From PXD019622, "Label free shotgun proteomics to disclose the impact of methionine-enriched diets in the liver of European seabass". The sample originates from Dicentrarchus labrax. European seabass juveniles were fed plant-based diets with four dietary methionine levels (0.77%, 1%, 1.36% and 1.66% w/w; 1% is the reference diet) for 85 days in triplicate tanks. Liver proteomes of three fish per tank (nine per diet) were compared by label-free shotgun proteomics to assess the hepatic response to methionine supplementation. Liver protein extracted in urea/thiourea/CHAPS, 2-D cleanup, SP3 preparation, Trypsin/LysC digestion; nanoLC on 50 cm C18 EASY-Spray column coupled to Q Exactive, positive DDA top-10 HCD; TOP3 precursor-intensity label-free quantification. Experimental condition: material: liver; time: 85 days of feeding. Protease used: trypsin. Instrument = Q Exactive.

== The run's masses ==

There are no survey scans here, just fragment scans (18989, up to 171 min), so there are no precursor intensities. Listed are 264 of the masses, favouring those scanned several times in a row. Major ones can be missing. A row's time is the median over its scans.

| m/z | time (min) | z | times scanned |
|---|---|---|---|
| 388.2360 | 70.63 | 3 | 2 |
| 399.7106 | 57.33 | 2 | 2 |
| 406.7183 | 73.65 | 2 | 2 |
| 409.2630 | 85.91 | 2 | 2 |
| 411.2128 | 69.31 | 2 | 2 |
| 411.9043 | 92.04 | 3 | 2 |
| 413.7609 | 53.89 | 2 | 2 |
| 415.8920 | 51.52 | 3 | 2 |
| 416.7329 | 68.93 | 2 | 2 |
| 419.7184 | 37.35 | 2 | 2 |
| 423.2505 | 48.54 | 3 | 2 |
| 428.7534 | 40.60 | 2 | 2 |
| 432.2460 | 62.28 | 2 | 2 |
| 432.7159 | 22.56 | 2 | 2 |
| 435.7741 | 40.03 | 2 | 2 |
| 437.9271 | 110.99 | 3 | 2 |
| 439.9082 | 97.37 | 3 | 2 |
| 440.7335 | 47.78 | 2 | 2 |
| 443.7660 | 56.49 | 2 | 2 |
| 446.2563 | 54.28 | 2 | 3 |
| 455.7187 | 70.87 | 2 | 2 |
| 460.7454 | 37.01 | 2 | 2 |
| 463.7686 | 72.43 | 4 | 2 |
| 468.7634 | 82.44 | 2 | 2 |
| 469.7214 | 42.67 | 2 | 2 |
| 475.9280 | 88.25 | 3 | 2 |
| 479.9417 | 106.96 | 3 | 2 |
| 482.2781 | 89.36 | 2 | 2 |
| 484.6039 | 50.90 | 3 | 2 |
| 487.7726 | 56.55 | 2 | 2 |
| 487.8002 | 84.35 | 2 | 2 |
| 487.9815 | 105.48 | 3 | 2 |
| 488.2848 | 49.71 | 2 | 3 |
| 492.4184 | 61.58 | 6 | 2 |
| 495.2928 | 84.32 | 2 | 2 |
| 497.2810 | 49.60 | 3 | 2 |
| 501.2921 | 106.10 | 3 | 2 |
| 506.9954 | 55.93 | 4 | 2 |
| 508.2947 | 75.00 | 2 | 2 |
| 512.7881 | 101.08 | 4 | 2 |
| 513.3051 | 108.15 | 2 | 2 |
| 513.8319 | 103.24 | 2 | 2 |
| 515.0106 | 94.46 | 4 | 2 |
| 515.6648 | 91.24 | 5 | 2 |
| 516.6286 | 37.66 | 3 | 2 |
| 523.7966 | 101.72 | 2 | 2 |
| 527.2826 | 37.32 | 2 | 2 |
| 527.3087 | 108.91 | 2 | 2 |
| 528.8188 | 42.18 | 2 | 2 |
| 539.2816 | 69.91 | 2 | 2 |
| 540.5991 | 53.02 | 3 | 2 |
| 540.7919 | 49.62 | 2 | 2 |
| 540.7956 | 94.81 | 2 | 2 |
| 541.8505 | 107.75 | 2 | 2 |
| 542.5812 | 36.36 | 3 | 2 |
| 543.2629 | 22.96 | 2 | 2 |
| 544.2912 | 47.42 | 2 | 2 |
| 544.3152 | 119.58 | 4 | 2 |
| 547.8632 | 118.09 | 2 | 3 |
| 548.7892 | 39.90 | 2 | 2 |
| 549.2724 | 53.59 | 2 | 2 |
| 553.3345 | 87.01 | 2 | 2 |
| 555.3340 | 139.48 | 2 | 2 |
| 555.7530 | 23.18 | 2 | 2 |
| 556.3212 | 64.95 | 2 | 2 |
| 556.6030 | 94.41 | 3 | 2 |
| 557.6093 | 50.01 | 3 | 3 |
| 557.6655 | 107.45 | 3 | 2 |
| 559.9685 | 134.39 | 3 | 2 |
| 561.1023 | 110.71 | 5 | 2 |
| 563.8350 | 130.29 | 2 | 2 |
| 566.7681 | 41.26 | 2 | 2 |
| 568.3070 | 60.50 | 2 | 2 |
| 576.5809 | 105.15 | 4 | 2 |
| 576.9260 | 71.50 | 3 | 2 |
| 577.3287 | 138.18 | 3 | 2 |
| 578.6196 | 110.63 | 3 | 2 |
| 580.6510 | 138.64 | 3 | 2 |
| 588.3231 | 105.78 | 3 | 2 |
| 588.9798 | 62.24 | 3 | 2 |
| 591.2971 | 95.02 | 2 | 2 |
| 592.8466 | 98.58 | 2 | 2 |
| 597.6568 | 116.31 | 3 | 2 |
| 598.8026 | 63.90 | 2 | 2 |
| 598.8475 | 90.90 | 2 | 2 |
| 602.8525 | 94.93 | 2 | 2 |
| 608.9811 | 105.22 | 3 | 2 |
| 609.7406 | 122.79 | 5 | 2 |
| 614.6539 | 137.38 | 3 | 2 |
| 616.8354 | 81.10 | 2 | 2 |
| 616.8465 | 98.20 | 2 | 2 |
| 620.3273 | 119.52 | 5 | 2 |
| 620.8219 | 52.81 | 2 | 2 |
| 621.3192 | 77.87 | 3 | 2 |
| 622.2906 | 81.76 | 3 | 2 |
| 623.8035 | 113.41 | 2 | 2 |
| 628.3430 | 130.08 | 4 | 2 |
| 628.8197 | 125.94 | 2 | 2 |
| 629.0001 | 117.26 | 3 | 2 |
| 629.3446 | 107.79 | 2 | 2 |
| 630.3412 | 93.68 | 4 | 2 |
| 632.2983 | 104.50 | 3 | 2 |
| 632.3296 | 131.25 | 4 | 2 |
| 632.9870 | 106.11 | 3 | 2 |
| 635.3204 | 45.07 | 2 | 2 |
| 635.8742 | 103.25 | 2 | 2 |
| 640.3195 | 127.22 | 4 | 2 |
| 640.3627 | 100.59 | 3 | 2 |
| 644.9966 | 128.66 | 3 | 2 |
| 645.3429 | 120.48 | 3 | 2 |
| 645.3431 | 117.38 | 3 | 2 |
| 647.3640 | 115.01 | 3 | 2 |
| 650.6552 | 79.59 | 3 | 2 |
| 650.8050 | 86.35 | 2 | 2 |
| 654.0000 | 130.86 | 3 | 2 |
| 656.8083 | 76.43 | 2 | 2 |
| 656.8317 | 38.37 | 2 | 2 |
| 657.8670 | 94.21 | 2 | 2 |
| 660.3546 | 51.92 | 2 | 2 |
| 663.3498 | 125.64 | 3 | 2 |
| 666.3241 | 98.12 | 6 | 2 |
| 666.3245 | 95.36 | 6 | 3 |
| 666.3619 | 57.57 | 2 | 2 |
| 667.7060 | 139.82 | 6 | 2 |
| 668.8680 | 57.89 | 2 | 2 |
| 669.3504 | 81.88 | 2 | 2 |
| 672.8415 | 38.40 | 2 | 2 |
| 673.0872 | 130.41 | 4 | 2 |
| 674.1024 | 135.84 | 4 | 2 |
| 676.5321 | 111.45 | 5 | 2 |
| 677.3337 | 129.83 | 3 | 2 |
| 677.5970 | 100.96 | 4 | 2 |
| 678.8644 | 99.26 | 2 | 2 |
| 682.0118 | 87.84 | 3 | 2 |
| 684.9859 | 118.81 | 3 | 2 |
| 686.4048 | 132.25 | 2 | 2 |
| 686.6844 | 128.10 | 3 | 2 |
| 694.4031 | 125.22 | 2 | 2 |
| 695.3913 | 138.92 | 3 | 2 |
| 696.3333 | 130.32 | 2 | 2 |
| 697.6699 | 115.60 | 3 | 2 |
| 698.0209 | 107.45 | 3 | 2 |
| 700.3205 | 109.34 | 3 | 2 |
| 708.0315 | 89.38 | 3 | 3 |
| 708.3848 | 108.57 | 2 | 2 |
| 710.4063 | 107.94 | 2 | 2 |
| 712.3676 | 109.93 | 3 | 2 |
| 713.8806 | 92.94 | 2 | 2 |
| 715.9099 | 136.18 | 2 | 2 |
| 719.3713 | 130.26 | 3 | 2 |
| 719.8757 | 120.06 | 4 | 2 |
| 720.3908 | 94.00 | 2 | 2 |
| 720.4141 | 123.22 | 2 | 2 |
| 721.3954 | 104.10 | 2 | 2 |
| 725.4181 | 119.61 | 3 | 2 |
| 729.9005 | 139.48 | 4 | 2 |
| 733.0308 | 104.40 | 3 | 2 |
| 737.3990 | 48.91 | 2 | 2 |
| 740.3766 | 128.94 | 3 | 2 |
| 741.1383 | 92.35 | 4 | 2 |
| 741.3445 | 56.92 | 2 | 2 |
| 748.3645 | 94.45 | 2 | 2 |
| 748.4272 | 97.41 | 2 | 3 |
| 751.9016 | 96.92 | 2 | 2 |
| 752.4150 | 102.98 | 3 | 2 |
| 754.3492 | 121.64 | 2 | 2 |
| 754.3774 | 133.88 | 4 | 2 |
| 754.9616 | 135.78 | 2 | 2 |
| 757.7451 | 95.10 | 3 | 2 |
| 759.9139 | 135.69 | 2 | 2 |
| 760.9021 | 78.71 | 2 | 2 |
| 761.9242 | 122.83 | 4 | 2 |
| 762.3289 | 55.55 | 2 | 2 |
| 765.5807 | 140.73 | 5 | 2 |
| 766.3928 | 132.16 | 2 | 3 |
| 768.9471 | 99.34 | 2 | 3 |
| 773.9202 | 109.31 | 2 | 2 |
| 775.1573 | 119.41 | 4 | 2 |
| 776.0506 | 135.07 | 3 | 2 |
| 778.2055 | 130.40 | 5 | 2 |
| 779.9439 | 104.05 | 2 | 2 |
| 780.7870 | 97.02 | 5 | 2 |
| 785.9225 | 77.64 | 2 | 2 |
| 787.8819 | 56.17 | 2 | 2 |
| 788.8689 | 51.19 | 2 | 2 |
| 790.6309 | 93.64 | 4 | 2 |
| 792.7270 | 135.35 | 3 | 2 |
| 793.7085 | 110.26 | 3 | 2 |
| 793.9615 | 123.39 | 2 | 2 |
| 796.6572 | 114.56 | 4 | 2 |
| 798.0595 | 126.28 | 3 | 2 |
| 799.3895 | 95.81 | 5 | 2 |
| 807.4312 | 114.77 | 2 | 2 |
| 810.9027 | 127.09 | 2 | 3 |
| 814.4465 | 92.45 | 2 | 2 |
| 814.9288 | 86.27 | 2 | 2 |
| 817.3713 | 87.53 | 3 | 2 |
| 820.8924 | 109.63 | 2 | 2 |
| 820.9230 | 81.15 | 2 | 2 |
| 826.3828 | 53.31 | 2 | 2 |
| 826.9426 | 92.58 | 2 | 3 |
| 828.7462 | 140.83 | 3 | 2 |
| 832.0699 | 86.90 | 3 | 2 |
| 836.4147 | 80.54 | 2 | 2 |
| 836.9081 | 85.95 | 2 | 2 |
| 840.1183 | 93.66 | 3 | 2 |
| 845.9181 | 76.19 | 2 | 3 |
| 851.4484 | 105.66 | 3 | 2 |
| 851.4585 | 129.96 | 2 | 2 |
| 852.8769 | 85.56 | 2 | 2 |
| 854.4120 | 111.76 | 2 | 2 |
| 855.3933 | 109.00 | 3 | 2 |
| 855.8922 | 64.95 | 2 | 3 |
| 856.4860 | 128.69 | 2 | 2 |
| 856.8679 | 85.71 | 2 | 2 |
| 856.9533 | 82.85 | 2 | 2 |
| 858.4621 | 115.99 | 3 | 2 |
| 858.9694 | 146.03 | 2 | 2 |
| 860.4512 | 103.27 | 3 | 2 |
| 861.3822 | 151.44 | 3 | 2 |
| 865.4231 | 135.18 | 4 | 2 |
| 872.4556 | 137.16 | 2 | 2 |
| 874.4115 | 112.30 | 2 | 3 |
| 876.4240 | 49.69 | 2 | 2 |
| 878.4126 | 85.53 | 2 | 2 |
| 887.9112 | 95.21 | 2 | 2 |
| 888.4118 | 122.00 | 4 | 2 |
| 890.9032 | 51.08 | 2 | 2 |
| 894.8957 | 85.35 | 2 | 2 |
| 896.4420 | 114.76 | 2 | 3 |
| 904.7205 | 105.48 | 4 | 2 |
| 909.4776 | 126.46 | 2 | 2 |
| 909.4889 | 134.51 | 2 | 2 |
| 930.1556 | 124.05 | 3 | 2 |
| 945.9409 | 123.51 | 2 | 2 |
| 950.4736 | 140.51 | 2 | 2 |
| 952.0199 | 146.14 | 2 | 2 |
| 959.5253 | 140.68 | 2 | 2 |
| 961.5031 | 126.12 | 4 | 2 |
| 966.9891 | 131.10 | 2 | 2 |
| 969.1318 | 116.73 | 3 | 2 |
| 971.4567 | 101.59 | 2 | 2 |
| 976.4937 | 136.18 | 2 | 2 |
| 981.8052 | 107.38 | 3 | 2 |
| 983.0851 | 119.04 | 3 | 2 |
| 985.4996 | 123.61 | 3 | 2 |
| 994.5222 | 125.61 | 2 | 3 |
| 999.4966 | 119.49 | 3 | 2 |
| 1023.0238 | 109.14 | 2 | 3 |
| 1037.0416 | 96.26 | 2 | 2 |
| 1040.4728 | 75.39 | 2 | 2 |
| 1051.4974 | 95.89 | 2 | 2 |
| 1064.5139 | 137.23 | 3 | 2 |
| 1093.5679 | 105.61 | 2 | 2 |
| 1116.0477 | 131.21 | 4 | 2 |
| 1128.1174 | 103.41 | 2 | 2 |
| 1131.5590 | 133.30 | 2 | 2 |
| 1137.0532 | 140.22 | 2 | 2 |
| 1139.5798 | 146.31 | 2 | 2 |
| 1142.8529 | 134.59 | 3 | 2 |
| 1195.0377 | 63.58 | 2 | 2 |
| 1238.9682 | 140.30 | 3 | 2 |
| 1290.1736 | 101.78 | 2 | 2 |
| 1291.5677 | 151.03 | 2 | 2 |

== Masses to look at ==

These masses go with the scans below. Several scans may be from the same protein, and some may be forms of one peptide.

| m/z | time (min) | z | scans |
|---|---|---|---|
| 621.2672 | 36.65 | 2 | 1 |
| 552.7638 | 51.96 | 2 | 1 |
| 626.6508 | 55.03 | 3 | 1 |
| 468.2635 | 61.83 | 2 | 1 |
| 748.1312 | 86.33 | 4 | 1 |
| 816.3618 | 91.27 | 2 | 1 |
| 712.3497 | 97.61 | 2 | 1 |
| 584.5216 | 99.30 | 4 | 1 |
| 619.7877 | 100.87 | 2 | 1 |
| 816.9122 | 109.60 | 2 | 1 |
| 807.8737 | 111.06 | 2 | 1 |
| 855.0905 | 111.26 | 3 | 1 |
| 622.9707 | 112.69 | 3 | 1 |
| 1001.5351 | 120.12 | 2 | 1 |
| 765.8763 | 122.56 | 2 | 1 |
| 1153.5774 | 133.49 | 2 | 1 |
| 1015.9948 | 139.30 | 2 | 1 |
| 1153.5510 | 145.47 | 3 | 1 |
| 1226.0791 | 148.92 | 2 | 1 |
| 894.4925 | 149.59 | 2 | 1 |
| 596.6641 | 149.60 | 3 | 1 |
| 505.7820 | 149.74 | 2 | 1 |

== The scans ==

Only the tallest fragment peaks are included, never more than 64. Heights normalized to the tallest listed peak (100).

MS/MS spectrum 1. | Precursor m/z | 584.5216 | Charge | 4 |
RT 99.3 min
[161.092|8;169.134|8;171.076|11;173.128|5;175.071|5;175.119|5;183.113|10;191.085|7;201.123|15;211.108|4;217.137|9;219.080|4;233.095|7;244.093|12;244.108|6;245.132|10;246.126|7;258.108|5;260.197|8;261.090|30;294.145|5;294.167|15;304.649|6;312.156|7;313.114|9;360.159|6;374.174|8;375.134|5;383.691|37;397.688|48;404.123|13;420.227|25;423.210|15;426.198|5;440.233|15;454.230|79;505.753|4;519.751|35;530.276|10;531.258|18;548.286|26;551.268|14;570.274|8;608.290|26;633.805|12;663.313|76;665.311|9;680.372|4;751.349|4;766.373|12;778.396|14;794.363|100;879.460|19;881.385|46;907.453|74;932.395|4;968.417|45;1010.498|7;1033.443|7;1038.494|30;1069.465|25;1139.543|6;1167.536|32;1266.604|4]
Interpreted peaks:
260.197  y2
420.227  y3
548.286  y4
663.313  y5
881.385  y7
968.417  y8
1069.465  y9
294.167  b2
423.210  b3
551.268  b4
608.290  b5
304.649  b5(2+)
794.363  b6
397.688  b6(2+)
907.453  b7
454.230  b7(2+)
1038.494  b8
519.751  b8(2+)
1167.536  b9
1266.604  b10
633.805  b10(2+)
530.276  y4-H2O
531.258  y4-NH3
766.373  a6
879.460  a7
1010.498  a8
1139.543  a9
173.128  internal VT-CO
175.071  internal SS
183.113  internal VT-H2O
191.085  internal SM-CO
201.123  internal VT
217.137  internal LM-CO
219.080  internal SM
233.095  internal ME-CO
244.093  internal DQ
244.108  internal GW
245.132  internal LM
258.108  internal EQ
261.090  internal ME
360.159  internal MEV
374.174  internal LME
375.134  internal MDQ
404.123  internal DQC(+57.02)
Rank 1: RHEQGWLMEVTSSMDQC(+57.02)IK
Assignment confidence: very strong
Source protein: Urocanate hydratase (A0A8C4FDF0)

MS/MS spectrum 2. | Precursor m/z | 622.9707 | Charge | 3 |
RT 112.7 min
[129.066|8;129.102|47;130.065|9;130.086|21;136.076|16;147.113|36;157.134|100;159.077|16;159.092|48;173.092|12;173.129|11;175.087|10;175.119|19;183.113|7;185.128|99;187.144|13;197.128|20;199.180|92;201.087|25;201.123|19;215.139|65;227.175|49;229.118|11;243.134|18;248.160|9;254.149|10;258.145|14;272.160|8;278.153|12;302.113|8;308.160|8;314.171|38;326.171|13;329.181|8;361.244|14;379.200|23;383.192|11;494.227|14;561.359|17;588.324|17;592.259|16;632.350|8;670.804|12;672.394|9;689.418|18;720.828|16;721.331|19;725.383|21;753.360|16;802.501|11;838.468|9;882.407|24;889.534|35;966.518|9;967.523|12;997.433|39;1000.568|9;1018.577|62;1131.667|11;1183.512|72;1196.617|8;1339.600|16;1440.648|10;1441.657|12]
Interpreted peaks:
147.113  y1
278.153  y2
379.200  y3
494.227  y4
753.360  y6
882.407  y7
997.433  y8
1183.512  y9
592.259  y9(2+)
1339.600  y11
1440.648  y12
720.828  y12(2+)
185.128  b2
314.171  b3
129.102  y1-H2O
130.086  y1-NH3
157.134  a2
159.077  internal TG
173.092  internal AE-CO
187.144  internal IT-CO
197.128  internal IT-H2O
201.087  internal AE
215.139  internal IT
243.134  internal EI
254.149  internal ITG-H2O
258.145  internal TGV
272.160  internal ITG
302.113  internal WD
159.092  Imm-W
721.331  y12(2+)+i
1441.657  y12+i
Rank 1: LAEITGVWDEMKDTMK
Assignment confidence: very strong
Source protein: Spectrin beta chain (LOC127373463, A0A8C4NTF0)

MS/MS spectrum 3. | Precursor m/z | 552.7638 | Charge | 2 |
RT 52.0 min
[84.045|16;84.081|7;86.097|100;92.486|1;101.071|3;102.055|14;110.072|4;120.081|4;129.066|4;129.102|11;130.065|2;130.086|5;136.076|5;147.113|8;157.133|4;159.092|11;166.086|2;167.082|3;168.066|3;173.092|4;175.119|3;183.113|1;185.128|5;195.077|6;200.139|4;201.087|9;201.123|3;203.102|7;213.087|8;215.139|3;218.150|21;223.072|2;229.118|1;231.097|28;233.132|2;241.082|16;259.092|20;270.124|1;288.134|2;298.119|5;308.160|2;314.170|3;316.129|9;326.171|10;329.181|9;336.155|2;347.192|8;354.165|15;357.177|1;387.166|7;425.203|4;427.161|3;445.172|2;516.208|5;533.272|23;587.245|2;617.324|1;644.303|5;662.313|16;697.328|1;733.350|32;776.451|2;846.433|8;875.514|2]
Interpreted peaks:
147.113  y1
218.150  y2
347.192  y3
533.272  y4
662.313  y5
733.350  y6
846.433  y7
259.092  b2
129.102  y1-H2O
130.086  y1-NH3
200.139  y2-H2O
201.123  y2-NH3
329.181  y3-H2O
644.303  y5-H2O
241.082  b2-H2O
354.165  b3-H2O
425.203  b4-H2O
102.055  a1
231.097  a2
157.133  internal IA-CO
173.092  internal AE-CO
185.128  internal IA
201.087  internal AE
288.134  internal EW-CO
298.119  internal EW-H2O
314.170  internal EIA
316.129  internal EW
387.166  internal AEW
427.161  internal EWE-H2O
445.172  internal EWE
516.208  internal AEWE
84.045  Imm-E-H2O
84.081  Imm-K-NH3
86.097  Imm-L/I
159.092  Imm-W
Rank 1: EEIAEWEAK
Assignment confidence: very strong
Source protein: Sorting nexin-1 (snx1a, A0A8C4IS51)

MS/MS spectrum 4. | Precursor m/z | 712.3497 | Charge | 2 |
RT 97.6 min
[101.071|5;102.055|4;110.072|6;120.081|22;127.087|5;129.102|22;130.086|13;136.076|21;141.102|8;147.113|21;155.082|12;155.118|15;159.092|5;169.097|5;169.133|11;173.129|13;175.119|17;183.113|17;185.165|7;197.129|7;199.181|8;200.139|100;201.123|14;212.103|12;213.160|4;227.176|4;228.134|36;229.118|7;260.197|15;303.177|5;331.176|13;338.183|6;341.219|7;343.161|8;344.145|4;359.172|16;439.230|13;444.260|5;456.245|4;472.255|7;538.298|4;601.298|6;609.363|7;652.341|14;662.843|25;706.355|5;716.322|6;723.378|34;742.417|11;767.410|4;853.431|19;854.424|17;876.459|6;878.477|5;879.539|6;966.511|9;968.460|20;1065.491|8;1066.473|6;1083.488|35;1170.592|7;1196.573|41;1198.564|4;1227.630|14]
Interpreted peaks:
175.119  y1
338.183  y2
439.230  y3
538.298  y4
652.341  y5
723.378  y6
854.424  y7
968.460  y8
1083.488  y9
1196.573  y10
228.134  b2
341.219  b3
456.245  b4
706.355  y6-NH3
200.139  a2
173.129  internal VT-CO
183.113  internal VT-H2O
199.181  internal IL-CO
201.123  internal VT
227.176  internal IL
229.118  internal LD
343.161  internal LDN
136.076  Imm-Y
Rank 1: NILDNMANVTYR
Assignment confidence: strong
Source protein: Pre-mRNA-processing factor 40 homolog A (prpf40a, A0A8C4DKJ6)

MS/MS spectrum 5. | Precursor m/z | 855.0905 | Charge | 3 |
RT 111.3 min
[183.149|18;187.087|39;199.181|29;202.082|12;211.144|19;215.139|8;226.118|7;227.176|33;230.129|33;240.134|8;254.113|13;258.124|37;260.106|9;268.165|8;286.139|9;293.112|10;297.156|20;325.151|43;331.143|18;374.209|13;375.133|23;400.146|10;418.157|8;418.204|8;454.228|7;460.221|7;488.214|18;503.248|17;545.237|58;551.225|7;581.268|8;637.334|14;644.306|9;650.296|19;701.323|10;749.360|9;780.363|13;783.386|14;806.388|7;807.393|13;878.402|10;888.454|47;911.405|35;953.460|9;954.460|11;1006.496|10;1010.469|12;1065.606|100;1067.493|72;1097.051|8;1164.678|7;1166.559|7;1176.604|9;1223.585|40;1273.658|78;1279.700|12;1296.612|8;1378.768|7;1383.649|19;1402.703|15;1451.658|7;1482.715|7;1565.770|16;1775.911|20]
Interpreted peaks:
551.225  y4
650.296  y5
749.360  y6
878.402  y7
1006.496  y8
1176.604  y10
1273.658  y11
637.334  y11(2+)
1402.703  y12
1565.770  y13
783.386  y13(2+)
1775.911  y15
888.454  y15(2+)
258.124  b2
230.129  a2
268.165  internal PGL
374.209  internal PIY
418.157  internal NSDT
503.248  internal PIYE
Rank 1: AWNSDTLPIYEPGLKEVVESC(+57.02)R
Assignment confidence: very strong
Source protein: UDP-glucose 6-dehydrogenase (ugdh, A0A8C4ITG8)

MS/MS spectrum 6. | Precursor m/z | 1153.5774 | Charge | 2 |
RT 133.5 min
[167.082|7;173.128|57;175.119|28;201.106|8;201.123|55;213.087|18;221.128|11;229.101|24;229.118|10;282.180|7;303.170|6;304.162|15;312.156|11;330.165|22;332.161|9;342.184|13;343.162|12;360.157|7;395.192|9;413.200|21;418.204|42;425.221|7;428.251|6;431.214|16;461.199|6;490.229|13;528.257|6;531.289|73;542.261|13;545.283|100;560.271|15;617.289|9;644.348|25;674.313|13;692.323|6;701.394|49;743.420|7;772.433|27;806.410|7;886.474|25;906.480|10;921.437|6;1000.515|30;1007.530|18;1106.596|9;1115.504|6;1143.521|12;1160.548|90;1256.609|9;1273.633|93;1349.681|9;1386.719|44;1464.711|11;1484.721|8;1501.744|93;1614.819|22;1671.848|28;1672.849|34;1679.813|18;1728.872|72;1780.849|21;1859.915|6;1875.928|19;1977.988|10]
Interpreted peaks:
175.119  y1
304.162  y2
418.204  y3
531.289  y4
701.394  y6
772.433  y7
886.474  y8
1000.515  y9
1160.548  y10
1273.633  y11
1386.719  y12
1501.744  y13
1614.819  y14
1671.848  y15
1728.872  y16
1875.928  y17
201.123  b2
330.165  b3
431.214  b4
692.323  b7
1143.521  y10-NH3
1256.609  y11-NH3
1484.721  y13-NH3
312.156  b3-H2O
413.200  b4-H2O
560.271  b5-H2O
617.289  b6-H2O
674.313  b7-H2O
173.128  a2
229.118  internal VE
343.162  internal GGID
1672.849  y15+i
Rank 1: TVETFGGIDILC(+57.02)NNAGILNER
Assignment confidence: very strong
Source protein: 15-hydroxyprostaglandin dehydrogenase [NAD(+)] (LOC127363653, A0A8C4EY90)

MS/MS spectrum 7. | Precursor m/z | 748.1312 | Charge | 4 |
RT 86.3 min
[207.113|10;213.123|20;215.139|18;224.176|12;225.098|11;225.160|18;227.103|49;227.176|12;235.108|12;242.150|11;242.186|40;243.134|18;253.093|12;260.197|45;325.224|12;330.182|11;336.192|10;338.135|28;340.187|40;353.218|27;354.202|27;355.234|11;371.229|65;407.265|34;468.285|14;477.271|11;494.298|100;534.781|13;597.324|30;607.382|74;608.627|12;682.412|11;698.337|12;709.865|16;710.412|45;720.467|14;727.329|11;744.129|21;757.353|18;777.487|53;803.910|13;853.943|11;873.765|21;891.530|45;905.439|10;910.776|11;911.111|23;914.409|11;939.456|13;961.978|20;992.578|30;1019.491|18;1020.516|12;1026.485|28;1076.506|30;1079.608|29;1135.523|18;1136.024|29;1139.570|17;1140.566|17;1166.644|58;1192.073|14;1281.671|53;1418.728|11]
Interpreted peaks:
260.197  y2
407.265  y3
494.298  y4
607.382  y5
720.467  y6
777.487  y7
891.530  y8
992.578  y9
1079.608  y10
1166.644  y11
1281.671  y12
1418.728  y13
709.865  y13(2+)
803.910  y15(2+)
1076.506  y20(2+)
873.765  y24(3+)
242.186  b2
371.229  b3
468.285  b4
597.324  b5
710.412  b6
477.271  b8(2+)
534.781  b9(2+)
608.627  b16(3+)
1135.523  b21(2+)
757.353  b21(3+)
1192.073  b22(2+)
910.776  b25(3+)
224.176  b2-H2O
225.160  b2-NH3
353.218  b3-H2O
354.202  b3-NH3
682.412  a6
207.113  internal SF-CO
215.139  internal IE-CO
225.098  internal SH
227.103  internal EP
227.176  internal LI
235.108  internal SF
243.134  internal IE
253.093  internal HD
340.187  internal IEP
698.337  internal PELKDD
911.111  b25(3+)+i
1136.024  b21(2+)+i
Rank 1: KIEPELKDDSEVTSHDSSTNGLISFLK
Assignment confidence: very strong
Source protein: Glucose-6-phosphate isomerase (gpia, A0A8C4GXS2)

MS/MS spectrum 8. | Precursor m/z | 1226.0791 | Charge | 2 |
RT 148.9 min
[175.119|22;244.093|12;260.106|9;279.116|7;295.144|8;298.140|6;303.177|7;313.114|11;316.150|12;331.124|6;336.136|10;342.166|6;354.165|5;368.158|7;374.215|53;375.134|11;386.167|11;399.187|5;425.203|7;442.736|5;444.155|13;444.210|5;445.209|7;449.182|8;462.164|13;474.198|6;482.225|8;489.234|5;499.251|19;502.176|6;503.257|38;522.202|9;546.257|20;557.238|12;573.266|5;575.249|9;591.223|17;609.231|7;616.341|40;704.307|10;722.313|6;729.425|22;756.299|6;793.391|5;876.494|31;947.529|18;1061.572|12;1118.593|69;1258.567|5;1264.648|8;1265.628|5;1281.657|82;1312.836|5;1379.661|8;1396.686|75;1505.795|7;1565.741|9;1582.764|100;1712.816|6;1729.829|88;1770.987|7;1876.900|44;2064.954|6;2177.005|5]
Interpreted peaks:
175.119  y1
303.177  y2
374.215  y3
503.257  y4
616.341  y5
729.425  y6
876.494  y7
947.529  y8
1061.572  y9
1118.593  y10
1281.657  y11
1396.686  y12
1582.764  y13
1729.829  y14
1876.900  y15
2064.954  y17
316.150  b3
444.210  b5
575.249  b6
722.313  b7
1379.661  y12-NH3
1565.741  y13-NH3
1712.816  y14-NH3
298.140  b3-H2O
557.238  b6-H2O
704.307  b7-H2O
244.093  internal DAG
260.106  internal AGM
279.116  internal MF
295.144  internal FF
331.124  internal SDAG
336.136  internal GMF
375.134  internal DAGM
449.182  internal FWD
522.202  internal WDYG
Rank 1: LSDAGMFFWDYGNAFLLEAQR
Assignment confidence: very strong
Source protein: Urocanate hydratase (A0A8C4FDF0)

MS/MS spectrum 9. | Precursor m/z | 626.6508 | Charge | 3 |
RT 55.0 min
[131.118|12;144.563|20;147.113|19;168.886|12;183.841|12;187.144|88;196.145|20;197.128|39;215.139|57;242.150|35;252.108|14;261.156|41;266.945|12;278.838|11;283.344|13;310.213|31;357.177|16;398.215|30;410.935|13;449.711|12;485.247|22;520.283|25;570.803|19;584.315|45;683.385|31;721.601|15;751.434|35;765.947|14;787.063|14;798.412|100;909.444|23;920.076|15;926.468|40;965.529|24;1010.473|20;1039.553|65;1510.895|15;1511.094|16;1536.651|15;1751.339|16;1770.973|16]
Interpreted peaks:
147.113  y1
242.150  b2
926.468  b8
1039.553  b9
520.283  b9(2+)
584.315  b10(2+)
909.444  b8-NH3
357.177  internal LQD
Rank 1: QLQDDAVRLQSAYAGDK
Assignment confidence: strong
Source protein: a variant or close relative of Spectrin beta chain (LOC127373463, A0A8C4NTF0)

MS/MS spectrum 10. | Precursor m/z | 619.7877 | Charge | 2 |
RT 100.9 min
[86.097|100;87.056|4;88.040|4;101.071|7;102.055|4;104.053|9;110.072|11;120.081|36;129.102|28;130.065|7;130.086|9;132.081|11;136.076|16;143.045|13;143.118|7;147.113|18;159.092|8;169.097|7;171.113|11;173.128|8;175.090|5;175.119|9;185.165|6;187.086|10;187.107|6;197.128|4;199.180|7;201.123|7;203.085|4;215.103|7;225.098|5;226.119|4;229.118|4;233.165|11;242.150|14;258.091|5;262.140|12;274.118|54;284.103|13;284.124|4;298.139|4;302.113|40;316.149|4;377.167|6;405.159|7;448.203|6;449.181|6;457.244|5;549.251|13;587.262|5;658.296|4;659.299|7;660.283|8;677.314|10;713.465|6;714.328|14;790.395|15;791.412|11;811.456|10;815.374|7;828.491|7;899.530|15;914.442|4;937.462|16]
Interpreted peaks:
147.113  y1
262.140  y2
377.167  y3
448.203  y4
549.251  y5
677.314  y6
790.395  y7
937.462  y8
302.113  b2
449.181  b3
129.102  y1-H2O
130.086  y1-NH3
659.299  y6-H2O
660.283  y6-NH3
284.103  b2-H2O
88.040  a1
274.118  a2
242.150  internal LQ
86.097  Imm-L/I
101.071  Imm-Q
120.081  Imm-F
159.092  Imm-W
Rank 1: DWFLQTAN(+0.98)DK
Assignment confidence: very strong
Source protein: Glucose-6-phosphate isomerase (gpia, A0A8C4GXS2)

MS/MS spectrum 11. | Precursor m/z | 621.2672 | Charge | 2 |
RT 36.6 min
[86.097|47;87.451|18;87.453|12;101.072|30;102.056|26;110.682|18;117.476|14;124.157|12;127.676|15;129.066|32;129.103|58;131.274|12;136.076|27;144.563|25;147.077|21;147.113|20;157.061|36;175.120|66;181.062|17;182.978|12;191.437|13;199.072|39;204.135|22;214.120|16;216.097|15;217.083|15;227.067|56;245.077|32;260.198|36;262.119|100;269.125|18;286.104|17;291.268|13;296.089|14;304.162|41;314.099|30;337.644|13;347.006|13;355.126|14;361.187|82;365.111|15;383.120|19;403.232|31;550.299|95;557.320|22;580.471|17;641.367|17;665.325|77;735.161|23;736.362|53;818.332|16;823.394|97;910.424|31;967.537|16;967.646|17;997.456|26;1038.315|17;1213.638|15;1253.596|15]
Interpreted peaks:
175.120  y1
304.162  y2
403.232  y3
550.299  y4
665.325  y5
736.362  y6
823.394  y7
910.424  y8
997.456  y9
245.077  b2
227.067  b2-H2O
314.099  b3-H2O
102.056  a1
217.083  a2
Rank 1: EDSSSADFVER
Assignment confidence: very strong
Source protein: Sorting nexin-1 (snx1a, A0A8C4IS51)

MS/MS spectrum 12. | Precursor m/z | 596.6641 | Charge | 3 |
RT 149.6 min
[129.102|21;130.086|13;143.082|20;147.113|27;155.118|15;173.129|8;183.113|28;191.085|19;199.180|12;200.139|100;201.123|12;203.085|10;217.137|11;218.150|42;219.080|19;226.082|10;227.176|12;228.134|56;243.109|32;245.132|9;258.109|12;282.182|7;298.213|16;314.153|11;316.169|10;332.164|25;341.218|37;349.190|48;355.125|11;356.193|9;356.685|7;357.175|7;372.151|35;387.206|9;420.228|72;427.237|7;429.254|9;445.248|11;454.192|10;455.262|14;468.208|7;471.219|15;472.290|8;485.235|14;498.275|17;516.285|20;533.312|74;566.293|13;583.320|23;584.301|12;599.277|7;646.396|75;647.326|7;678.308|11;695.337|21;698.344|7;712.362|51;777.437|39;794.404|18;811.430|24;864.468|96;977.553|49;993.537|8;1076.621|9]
Interpreted peaks:
147.113  y1
218.150  y2
349.190  y3
420.228  y4
533.312  y5
646.396  y6
777.437  y7
864.468  y8
977.553  y9
1076.621  y10
228.134  b2
341.218  b3
455.262  b4
583.320  b5
712.362  b6
811.430  b7
129.102  y1-H2O
130.086  y1-NH3
201.123  y2-NH3
332.164  y3-NH3
516.285  y5-NH3
566.293  b5-NH3
695.337  b6-NH3
794.404  b7-NH3
993.537  b9-H2O
200.139  a2
191.085  internal SM-CO
199.180  internal LI-CO
203.085  internal AM
217.137  internal ML-CO
219.080  internal SM
227.176  internal LI
243.109  internal NQ
245.132  internal ML
258.109  internal QE
298.213  internal LLA
316.169  internal LAM
356.193  internal INQ
357.175  internal QEV
372.151  internal NQE
387.206  internal LAMA
429.254  internal MLLA
445.248  internal LSML
471.219  internal NQEV
485.235  internal INQE
Rank 1: NLINQEVLSMLLAMAK
Assignment confidence: very strong
Source protein: Glucose-6-phosphate isomerase (gpia, A0A8C4GXS2)

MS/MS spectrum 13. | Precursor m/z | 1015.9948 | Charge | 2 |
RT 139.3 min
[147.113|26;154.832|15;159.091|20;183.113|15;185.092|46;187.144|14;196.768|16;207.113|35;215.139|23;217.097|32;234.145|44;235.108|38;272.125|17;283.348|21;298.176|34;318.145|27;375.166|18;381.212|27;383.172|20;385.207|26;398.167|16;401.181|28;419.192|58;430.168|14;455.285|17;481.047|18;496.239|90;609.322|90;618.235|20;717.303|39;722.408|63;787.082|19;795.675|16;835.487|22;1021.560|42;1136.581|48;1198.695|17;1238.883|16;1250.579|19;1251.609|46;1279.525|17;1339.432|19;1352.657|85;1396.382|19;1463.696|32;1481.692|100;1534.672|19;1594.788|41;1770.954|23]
Interpreted peaks:
147.113  y1
234.145  y2
381.212  y3
496.239  y4
609.322  y5
722.408  y6
835.487  y7
1021.560  y9
1136.581  y10
1251.609  y11
1352.657  y12
1481.692  y13
1594.788  y14
235.108  b2
1463.696  y13-H2O
217.097  b2-H2O
318.145  b3-H2O
419.192  b4-H2O
207.113  a2
187.144  internal TL-CO
215.139  internal TL
455.285  internal ILLD
Rank 1: FSTTLETDDGEILLDFSK
Assignment confidence: very strong
Source protein: Glucose-6-phosphate isomerase (gpia, A0A8C4GXS2)

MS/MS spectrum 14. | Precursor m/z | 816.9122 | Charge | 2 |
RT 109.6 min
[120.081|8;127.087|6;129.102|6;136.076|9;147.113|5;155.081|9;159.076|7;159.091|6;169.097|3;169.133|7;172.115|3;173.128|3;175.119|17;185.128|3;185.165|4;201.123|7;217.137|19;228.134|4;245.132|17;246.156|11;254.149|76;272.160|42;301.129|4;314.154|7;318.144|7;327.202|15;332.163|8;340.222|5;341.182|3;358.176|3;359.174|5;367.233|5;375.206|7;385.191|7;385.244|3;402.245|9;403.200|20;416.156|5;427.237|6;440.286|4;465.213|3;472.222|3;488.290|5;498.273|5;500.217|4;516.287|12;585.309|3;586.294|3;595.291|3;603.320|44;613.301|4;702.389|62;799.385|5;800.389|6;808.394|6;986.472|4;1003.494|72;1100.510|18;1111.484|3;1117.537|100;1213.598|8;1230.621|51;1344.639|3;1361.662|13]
Interpreted peaks:
175.119  y1
246.156  y2
402.245  y4
603.320  y6
702.389  y7
1003.494  y9
1230.621  y11
1361.662  y12
159.076  b2
272.160  b3
403.200  b4
516.287  b5
1117.537  b10
585.309  y6-H2O
586.294  y6-NH3
800.389  y8-NH3
986.472  y9-NH3
1213.598  y11-NH3
1344.639  y12-NH3
254.149  b3-H2O
385.191  b4-H2O
498.273  b5-H2O
613.301  b6-NH3
799.385  b7-NH3
1100.510  b10-NH3
375.206  a4
488.290  a5
808.394  p-NH3(2+)
173.128  internal SL-CO
201.123  internal SL
217.137  internal LM-CO
228.134  internal LN
245.132  internal LM
301.129  internal NW
314.154  internal SLM-H2O
332.163  internal SLM
359.174  internal MLN
416.156  internal NWD
159.091  Imm-W
Rank 1: ASLMLNWDVSNGVAR
Assignment confidence: very strong
Source protein: Urocanate hydratase (A0A8C4FDF0)

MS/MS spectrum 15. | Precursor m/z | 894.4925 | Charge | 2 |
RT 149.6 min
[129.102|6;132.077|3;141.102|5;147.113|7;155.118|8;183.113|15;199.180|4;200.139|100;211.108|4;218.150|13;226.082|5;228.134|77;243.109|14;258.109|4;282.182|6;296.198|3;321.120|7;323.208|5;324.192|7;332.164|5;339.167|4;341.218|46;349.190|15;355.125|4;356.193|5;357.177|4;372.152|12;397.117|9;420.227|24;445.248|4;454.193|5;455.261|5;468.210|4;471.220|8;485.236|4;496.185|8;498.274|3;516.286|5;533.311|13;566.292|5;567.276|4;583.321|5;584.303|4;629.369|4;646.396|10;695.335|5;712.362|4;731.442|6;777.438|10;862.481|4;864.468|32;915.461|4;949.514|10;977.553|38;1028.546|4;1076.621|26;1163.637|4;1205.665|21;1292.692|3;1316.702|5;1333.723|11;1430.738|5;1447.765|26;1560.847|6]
Same neutral mass as scan 12, in a different charge state and at about the same time. Recurring here: that scan's y3, y4, y5, y6, y7, y8, y9 and y10.
Interpreted peaks:
147.113  y1
218.150  y2
349.190  y3
420.227  y4
533.311  y5
646.396  y6
777.438  y7
864.468  y8
977.553  y9
1076.621  y10
1205.665  y11
1333.723  y12
1447.765  y13
1560.847  y14
228.134  b2
341.218  b3
455.261  b4
583.321  b5
712.362  b6
129.102  y1-H2O
332.164  y3-NH3
516.286  y5-NH3
629.369  y6-NH3
1316.702  y12-NH3
1430.738  y13-NH3
211.108  b2-NH3
323.208  b3-H2O
324.192  b3-NH3
566.292  b5-NH3
695.335  b6-NH3
200.139  a2
243.109  internal NQ
258.109  internal QE
339.167  internal QEV-H2O
356.193  internal INQ
357.177  internal QEV
372.152  internal NQE
445.248  internal LSML
471.220  internal NQEV
485.236  internal INQE
Rank 1: NLINQEVLSMLLAMAK
Assignment confidence: very strong
Source protein: Glucose-6-phosphate isomerase (gpia, A0A8C4GXS2)

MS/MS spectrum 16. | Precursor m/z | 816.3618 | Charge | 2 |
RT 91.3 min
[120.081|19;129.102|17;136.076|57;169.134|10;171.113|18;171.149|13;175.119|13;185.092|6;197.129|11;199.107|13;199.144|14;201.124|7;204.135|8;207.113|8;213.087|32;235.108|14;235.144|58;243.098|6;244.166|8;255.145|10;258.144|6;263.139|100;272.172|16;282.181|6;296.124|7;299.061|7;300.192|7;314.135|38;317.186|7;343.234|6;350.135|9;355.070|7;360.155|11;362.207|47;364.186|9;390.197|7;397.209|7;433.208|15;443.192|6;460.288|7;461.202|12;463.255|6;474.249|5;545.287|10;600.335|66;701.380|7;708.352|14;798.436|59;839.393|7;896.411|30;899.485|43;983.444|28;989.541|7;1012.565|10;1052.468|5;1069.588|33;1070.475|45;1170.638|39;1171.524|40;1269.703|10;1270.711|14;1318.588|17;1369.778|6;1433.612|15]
Interpreted peaks:
175.119  y1
272.172  y2
474.249  y4
545.287  y5
708.352  y6
839.393  y7
896.411  y8
983.444  y9
1070.475  y10
1171.524  y11
1318.588  y12
1433.612  y13
199.107  b2
314.135  b3
461.202  b4
255.145  y2-NH3
1052.468  y10-H2O
296.124  b3-H2O
443.192  b4-H2O
171.113  a2
433.208  a4
360.155  internal PDF
120.081  Imm-F
136.076  Imm-Y
Rank 1: TPDFTSSGMYAAMPR
Assignment confidence: very strong
Source protein: Glycine amidinotransferase (A0A8C4DNE3)
Apparently also in the isolation window: YVVVTGITPTPLGEGK/2 at m/z 815.96, with y2 204.135, b2 263.139, b3 362.207, y4 390.197, y6 600.335, y7 701.380, y8 798.436, y9 899.485, y10 1012.565, y11 1069.588, y12 1170.638, y13 1269.703

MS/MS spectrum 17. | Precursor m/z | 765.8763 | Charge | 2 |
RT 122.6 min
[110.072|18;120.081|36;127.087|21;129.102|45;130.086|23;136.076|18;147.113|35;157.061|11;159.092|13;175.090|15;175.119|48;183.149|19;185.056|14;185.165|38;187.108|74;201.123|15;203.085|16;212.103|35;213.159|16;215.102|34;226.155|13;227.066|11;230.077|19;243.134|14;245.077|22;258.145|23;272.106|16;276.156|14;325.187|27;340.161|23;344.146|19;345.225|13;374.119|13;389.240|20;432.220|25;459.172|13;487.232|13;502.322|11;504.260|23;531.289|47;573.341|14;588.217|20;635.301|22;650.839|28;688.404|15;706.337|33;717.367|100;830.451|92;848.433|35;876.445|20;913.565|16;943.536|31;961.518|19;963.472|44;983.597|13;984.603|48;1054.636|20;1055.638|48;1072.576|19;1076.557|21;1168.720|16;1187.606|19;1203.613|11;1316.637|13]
Interpreted peaks:
175.119  y1
432.220  y3
531.289  y4
717.367  y5
830.451  y6
943.536  y7
1072.576  y8
1187.606  y9
1316.637  y10
215.102  b2
344.146  b3
459.172  b4
588.217  b5
187.108  a2
374.119  internal EDE
159.092  Imm-W
Rank 1: DVEDEILWVQER
Assignment confidence: very strong
Source protein: a variant or close relative of Spectrin beta chain (LOC127373463, A0A8C4NTF0)

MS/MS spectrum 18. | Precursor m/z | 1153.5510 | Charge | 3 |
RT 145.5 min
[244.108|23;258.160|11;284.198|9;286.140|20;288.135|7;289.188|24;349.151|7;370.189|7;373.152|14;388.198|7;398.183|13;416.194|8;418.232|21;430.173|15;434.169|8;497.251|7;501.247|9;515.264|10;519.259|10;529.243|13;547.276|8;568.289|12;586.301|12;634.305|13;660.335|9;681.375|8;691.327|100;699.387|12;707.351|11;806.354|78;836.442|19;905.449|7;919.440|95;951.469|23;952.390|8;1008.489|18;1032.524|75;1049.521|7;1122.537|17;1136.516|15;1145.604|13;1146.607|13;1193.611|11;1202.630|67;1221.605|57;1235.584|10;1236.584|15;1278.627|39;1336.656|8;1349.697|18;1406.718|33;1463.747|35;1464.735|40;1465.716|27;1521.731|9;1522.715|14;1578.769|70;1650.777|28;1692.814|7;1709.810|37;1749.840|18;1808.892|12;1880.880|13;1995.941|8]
Interpreted peaks:
289.188  y3
418.232  y4
547.276  y5
634.305  y6
691.327  y7
806.354  y8
919.440  y9
1032.524  y10
1145.604  y11
1202.630  y12
1349.697  y13
1406.718  y14
1463.747  y15
416.194  b4
515.264  b5
586.301  b6
699.387  b7
836.442  b8
951.469  b9
1008.489  b10
1122.537  b12
1221.605  b13
1278.627  b14
1521.731  b16
1650.777  b17
1749.840  b18
1880.880  b19
398.183  b4-H2O
497.251  b5-H2O
568.289  b6-H2O
681.375  b7-H2O
388.198  a4
1193.611  a13
244.108  internal GW
284.198  internal VAL
286.140  internal GEV
288.135  internal TW
373.152  internal WGE
430.173  internal GWGE
1146.607  y11+i
Rank 1: GATWVALHN(+0.98)GGGVGWGEVMNGGFGLLLDGSEEAAK at M+1
Assignment confidence: strong
Source protein: Urocanate hydratase (A0A8C4FDF0)

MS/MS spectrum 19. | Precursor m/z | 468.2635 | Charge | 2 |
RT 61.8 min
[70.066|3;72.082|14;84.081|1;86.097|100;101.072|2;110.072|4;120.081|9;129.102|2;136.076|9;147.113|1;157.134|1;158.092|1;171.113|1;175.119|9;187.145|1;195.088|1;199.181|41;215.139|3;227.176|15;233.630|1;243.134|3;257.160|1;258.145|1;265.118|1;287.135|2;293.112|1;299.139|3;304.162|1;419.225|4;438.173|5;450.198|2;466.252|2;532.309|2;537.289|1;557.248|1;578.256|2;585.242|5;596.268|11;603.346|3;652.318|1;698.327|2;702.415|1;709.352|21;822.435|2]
Interpreted peaks:
175.119  y1
304.162  y2
596.268  y4
709.352  y5
822.435  y6
227.176  b2
158.092  y1-NH3
287.135  y2-NH3
450.198  y3-NH3
578.256  y4-H2O
199.181  a2
215.139  internal LE-CO
243.134  internal LE
265.118  internal EY-CO
293.112  internal EY
86.097  Imm-L/I
136.076  Imm-Y
Rank 1: LLLEYER
Assignment confidence: very strong
Source protein: Urocanate hydratase (A0A8C4FDF0)
Apparently also in the isolation window: HGDQFLVALGSQK/3 at m/z 467.25, with y1 147.113, b2 195.088, y4 419.225, b4 438.173, y5 532.309, b5 585.242, y6 603.346, b6 698.327, y7 702.415

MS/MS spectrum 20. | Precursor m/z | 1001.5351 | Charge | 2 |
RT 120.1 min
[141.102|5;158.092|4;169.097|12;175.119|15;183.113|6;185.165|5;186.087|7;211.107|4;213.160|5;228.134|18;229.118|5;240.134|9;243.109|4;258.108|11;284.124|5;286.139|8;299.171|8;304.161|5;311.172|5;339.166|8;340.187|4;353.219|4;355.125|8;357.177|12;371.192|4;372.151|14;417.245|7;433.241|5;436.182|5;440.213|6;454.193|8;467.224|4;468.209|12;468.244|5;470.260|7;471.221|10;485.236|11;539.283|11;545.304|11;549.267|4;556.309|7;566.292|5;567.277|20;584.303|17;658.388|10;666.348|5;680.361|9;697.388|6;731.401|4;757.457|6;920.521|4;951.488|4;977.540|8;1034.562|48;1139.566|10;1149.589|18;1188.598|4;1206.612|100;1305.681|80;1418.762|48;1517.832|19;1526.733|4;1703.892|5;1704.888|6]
Interpreted peaks:
175.119  y1
304.161  y2
417.245  y3
545.304  y4
658.388  y5
757.457  y6
920.521  y7
977.540  y8
1034.562  y9
1149.589  y10
1206.612  y11
1305.681  y12
1418.762  y13
1517.832  y14
1703.892  y16
228.134  b2
299.171  b3
485.236  b5
584.303  b6
697.388  b7
158.092  y1-NH3
1188.598  y11-H2O
211.107  b2-NH3
339.166  b4-NH3
467.224  b5-H2O
468.209  b5-NH3
566.292  b6-H2O
567.277  b6-NH3
680.361  b7-NH3
556.309  a6
185.165  internal VI-CO
186.087  internal NA
213.160  internal VI
229.118  internal EV
243.109  internal NAG
258.108  internal AGE
286.139  internal GEV
357.177  internal AGEV
371.192  internal QLE
372.151  internal NAGE
1704.888  y16+i
Rank 1: LNAGEVIVGDGGYVIQLER
Assignment confidence: very strong
Source protein: Hcy-binding domain-containing protein (A0A8P4G9Z0)

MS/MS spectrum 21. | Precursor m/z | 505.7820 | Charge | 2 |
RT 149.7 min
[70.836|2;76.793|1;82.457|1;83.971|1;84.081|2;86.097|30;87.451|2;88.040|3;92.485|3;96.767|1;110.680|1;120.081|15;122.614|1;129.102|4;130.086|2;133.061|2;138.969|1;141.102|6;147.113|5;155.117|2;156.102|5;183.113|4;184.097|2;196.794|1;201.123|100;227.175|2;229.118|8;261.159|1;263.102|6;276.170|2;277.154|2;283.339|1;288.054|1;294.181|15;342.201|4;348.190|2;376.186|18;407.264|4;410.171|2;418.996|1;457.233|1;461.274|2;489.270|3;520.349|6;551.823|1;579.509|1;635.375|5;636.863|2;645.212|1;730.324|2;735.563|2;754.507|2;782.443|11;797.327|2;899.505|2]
Interpreted peaks:
147.113  y1
294.181  y2
407.264  y3
520.349  y4
635.375  y5
782.443  y6
229.118  b2
376.186  b3
129.102  y1-H2O
130.086  y1-NH3
276.170  y2-H2O
277.154  y2-NH3
88.040  a1
201.123  a2
348.190  a3
227.175  internal LL
261.159  internal IF
263.102  internal FD
342.201  internal DLL
489.270  internal IFDL
84.081  Imm-K-NH3
86.097  Imm-L/I
120.081  Imm-F
Rank 1: DIFDLLFK
Assignment confidence: very strong
Source protein: Myotubularin (mtm1, A0A8C4GX71)

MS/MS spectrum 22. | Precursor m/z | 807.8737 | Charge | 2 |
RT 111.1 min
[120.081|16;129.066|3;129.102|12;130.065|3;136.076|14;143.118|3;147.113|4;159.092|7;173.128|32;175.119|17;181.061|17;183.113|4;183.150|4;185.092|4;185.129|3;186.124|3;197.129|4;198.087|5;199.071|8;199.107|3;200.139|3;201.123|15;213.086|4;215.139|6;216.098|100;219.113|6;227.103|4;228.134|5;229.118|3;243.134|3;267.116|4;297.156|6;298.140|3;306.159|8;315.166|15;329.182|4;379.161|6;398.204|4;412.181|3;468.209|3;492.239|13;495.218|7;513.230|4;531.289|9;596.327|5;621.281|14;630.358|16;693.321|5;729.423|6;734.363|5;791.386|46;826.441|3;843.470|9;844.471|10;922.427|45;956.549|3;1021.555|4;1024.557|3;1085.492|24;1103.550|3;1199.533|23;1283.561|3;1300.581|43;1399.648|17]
Interpreted peaks:
175.119  y1
306.159  y2
492.239  y3
621.281  y4
734.363  y5
791.386  y6
922.427  y7
1085.492  y8
1199.533  y9
1300.581  y10
1399.648  y11
216.098  b2
315.166  b3
693.321  b6
1283.561  y10-NH3
198.087  b2-H2O
199.071  b2-NH3
297.156  b3-H2O
298.140  b3-NH3
398.204  b4-H2O
513.230  b5-NH3
173.128  internal VT-CO
183.113  internal VT-H2O
200.139  internal QV-CO
201.123  internal VT
215.139  internal IE-CO
228.134  internal QV
243.134  internal IE
329.182  internal QVT
379.161  internal TNY
136.076  Imm-Y
159.092  Imm-W
Rank 1: SQVTNYMGIEWMR
Assignment confidence: very strong
Source protein: Glycine amidinotransferase (A0A8C4DNE3)

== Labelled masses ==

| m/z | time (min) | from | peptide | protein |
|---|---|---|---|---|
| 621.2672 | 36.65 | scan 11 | EDSSSADFVER | snx1a |
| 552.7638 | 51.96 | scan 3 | EEIAEWEAK | snx1a |
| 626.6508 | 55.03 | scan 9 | QLQDDAVRLQSAYAGDK | a variant or close relative of Spectrin beta chain (A0A8C4NTF0) |
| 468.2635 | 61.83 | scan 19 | LLLEYER | Urocanate hydratase (A0A8C4FDF0) |
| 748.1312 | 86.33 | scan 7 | KIEPELKDDSEVTSHDSSTNGLISFLK | gpia |
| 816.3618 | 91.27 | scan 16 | TPDFTSSGMYAAMPR | Glycine amidinotransferase (A0A8C4DNE3) |
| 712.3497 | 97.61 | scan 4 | NILDNMANVTYR | prpf40a |
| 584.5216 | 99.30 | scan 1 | RHEQGWLMEVTSSMDQC(+57.02)IK | Urocanate hydratase (A0A8C4FDF0) |
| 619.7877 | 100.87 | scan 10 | DWFLQTAN(+0.98)DK | gpia |
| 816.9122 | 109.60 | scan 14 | ASLMLNWDVSNGVAR | Urocanate hydratase (A0A8C4FDF0) |
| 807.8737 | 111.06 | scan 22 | SQVTNYMGIEWMR | Glycine amidinotransferase (A0A8C4DNE3) |
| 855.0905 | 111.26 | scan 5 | AWNSDTLPIYEPGLKEVVESC(+57.02)R | ugdh |
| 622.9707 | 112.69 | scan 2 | LAEITGVWDEMKDTMK | Spectrin beta chain (A0A8C4NTF0) |
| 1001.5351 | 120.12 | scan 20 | LNAGEVIVGDGGYVIQLER | Hcy-binding domain-containing protein (A0A8P4G9Z0) |
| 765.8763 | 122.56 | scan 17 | DVEDEILWVQER | a variant or close relative of Spectrin beta chain (A0A8C4NTF0) |
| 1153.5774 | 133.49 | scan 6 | TVETFGGIDILC(+57.02)NNAGILNER | 15-hydroxyprostaglandin dehydrogenase [NAD(+)] (A0A8C4EY90) |
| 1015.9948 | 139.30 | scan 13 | FSTTLETDDGEILLDFSK | gpia |
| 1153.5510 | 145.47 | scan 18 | GATWVALHN(+0.98)GGGVGWGEVMNGGFGLLLDGSEEAAK at M+1 | Urocanate hydratase (A0A8C4FDF0) |
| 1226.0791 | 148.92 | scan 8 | LSDAGMFFWDYGNAFLLEAQR | Urocanate hydratase (A0A8C4FDF0) |
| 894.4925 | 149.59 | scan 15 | NLINQEVLSMLLAMAK | gpia |
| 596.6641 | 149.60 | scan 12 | NLINQEVLSMLLAMAK | gpia |
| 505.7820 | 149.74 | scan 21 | DIFDLLFK | mtm1 |

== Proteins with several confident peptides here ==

- Scans 1, 8, 14, 18 and 19: 5 peptides of Urocanate hydratase (A0A8C4FDF0). These scans cover residues 412-430, 457-463, 525-545, 714-748 and 750-764 of its 807 residues.
- Scans 2, 9 and 17: 3 peptides of Spectrin beta chain (LOC127373463, A0A8C4NTF0) or of its close relatives.
- Scans 3 and 11: 2 peptides of Sorting nexin-1 (snx1a, A0A8C4IS51). These scans cover residues 505-515 and 729-737 of its 800 residues.
- Scans 7, 10, 12, 13 and 15: 4 peptides of Glucose-6-phosphate isomerase (gpia, A0A8C4GXS2). These scans cover residues 39-72, 226-235 and 523-549 of its 553 residues.
- Scans 16 and 22: 2 peptides of Glycine amidinotransferase (A0A8C4DNE3). These scans cover residues 168-182 and 283-295 of its 436 residues.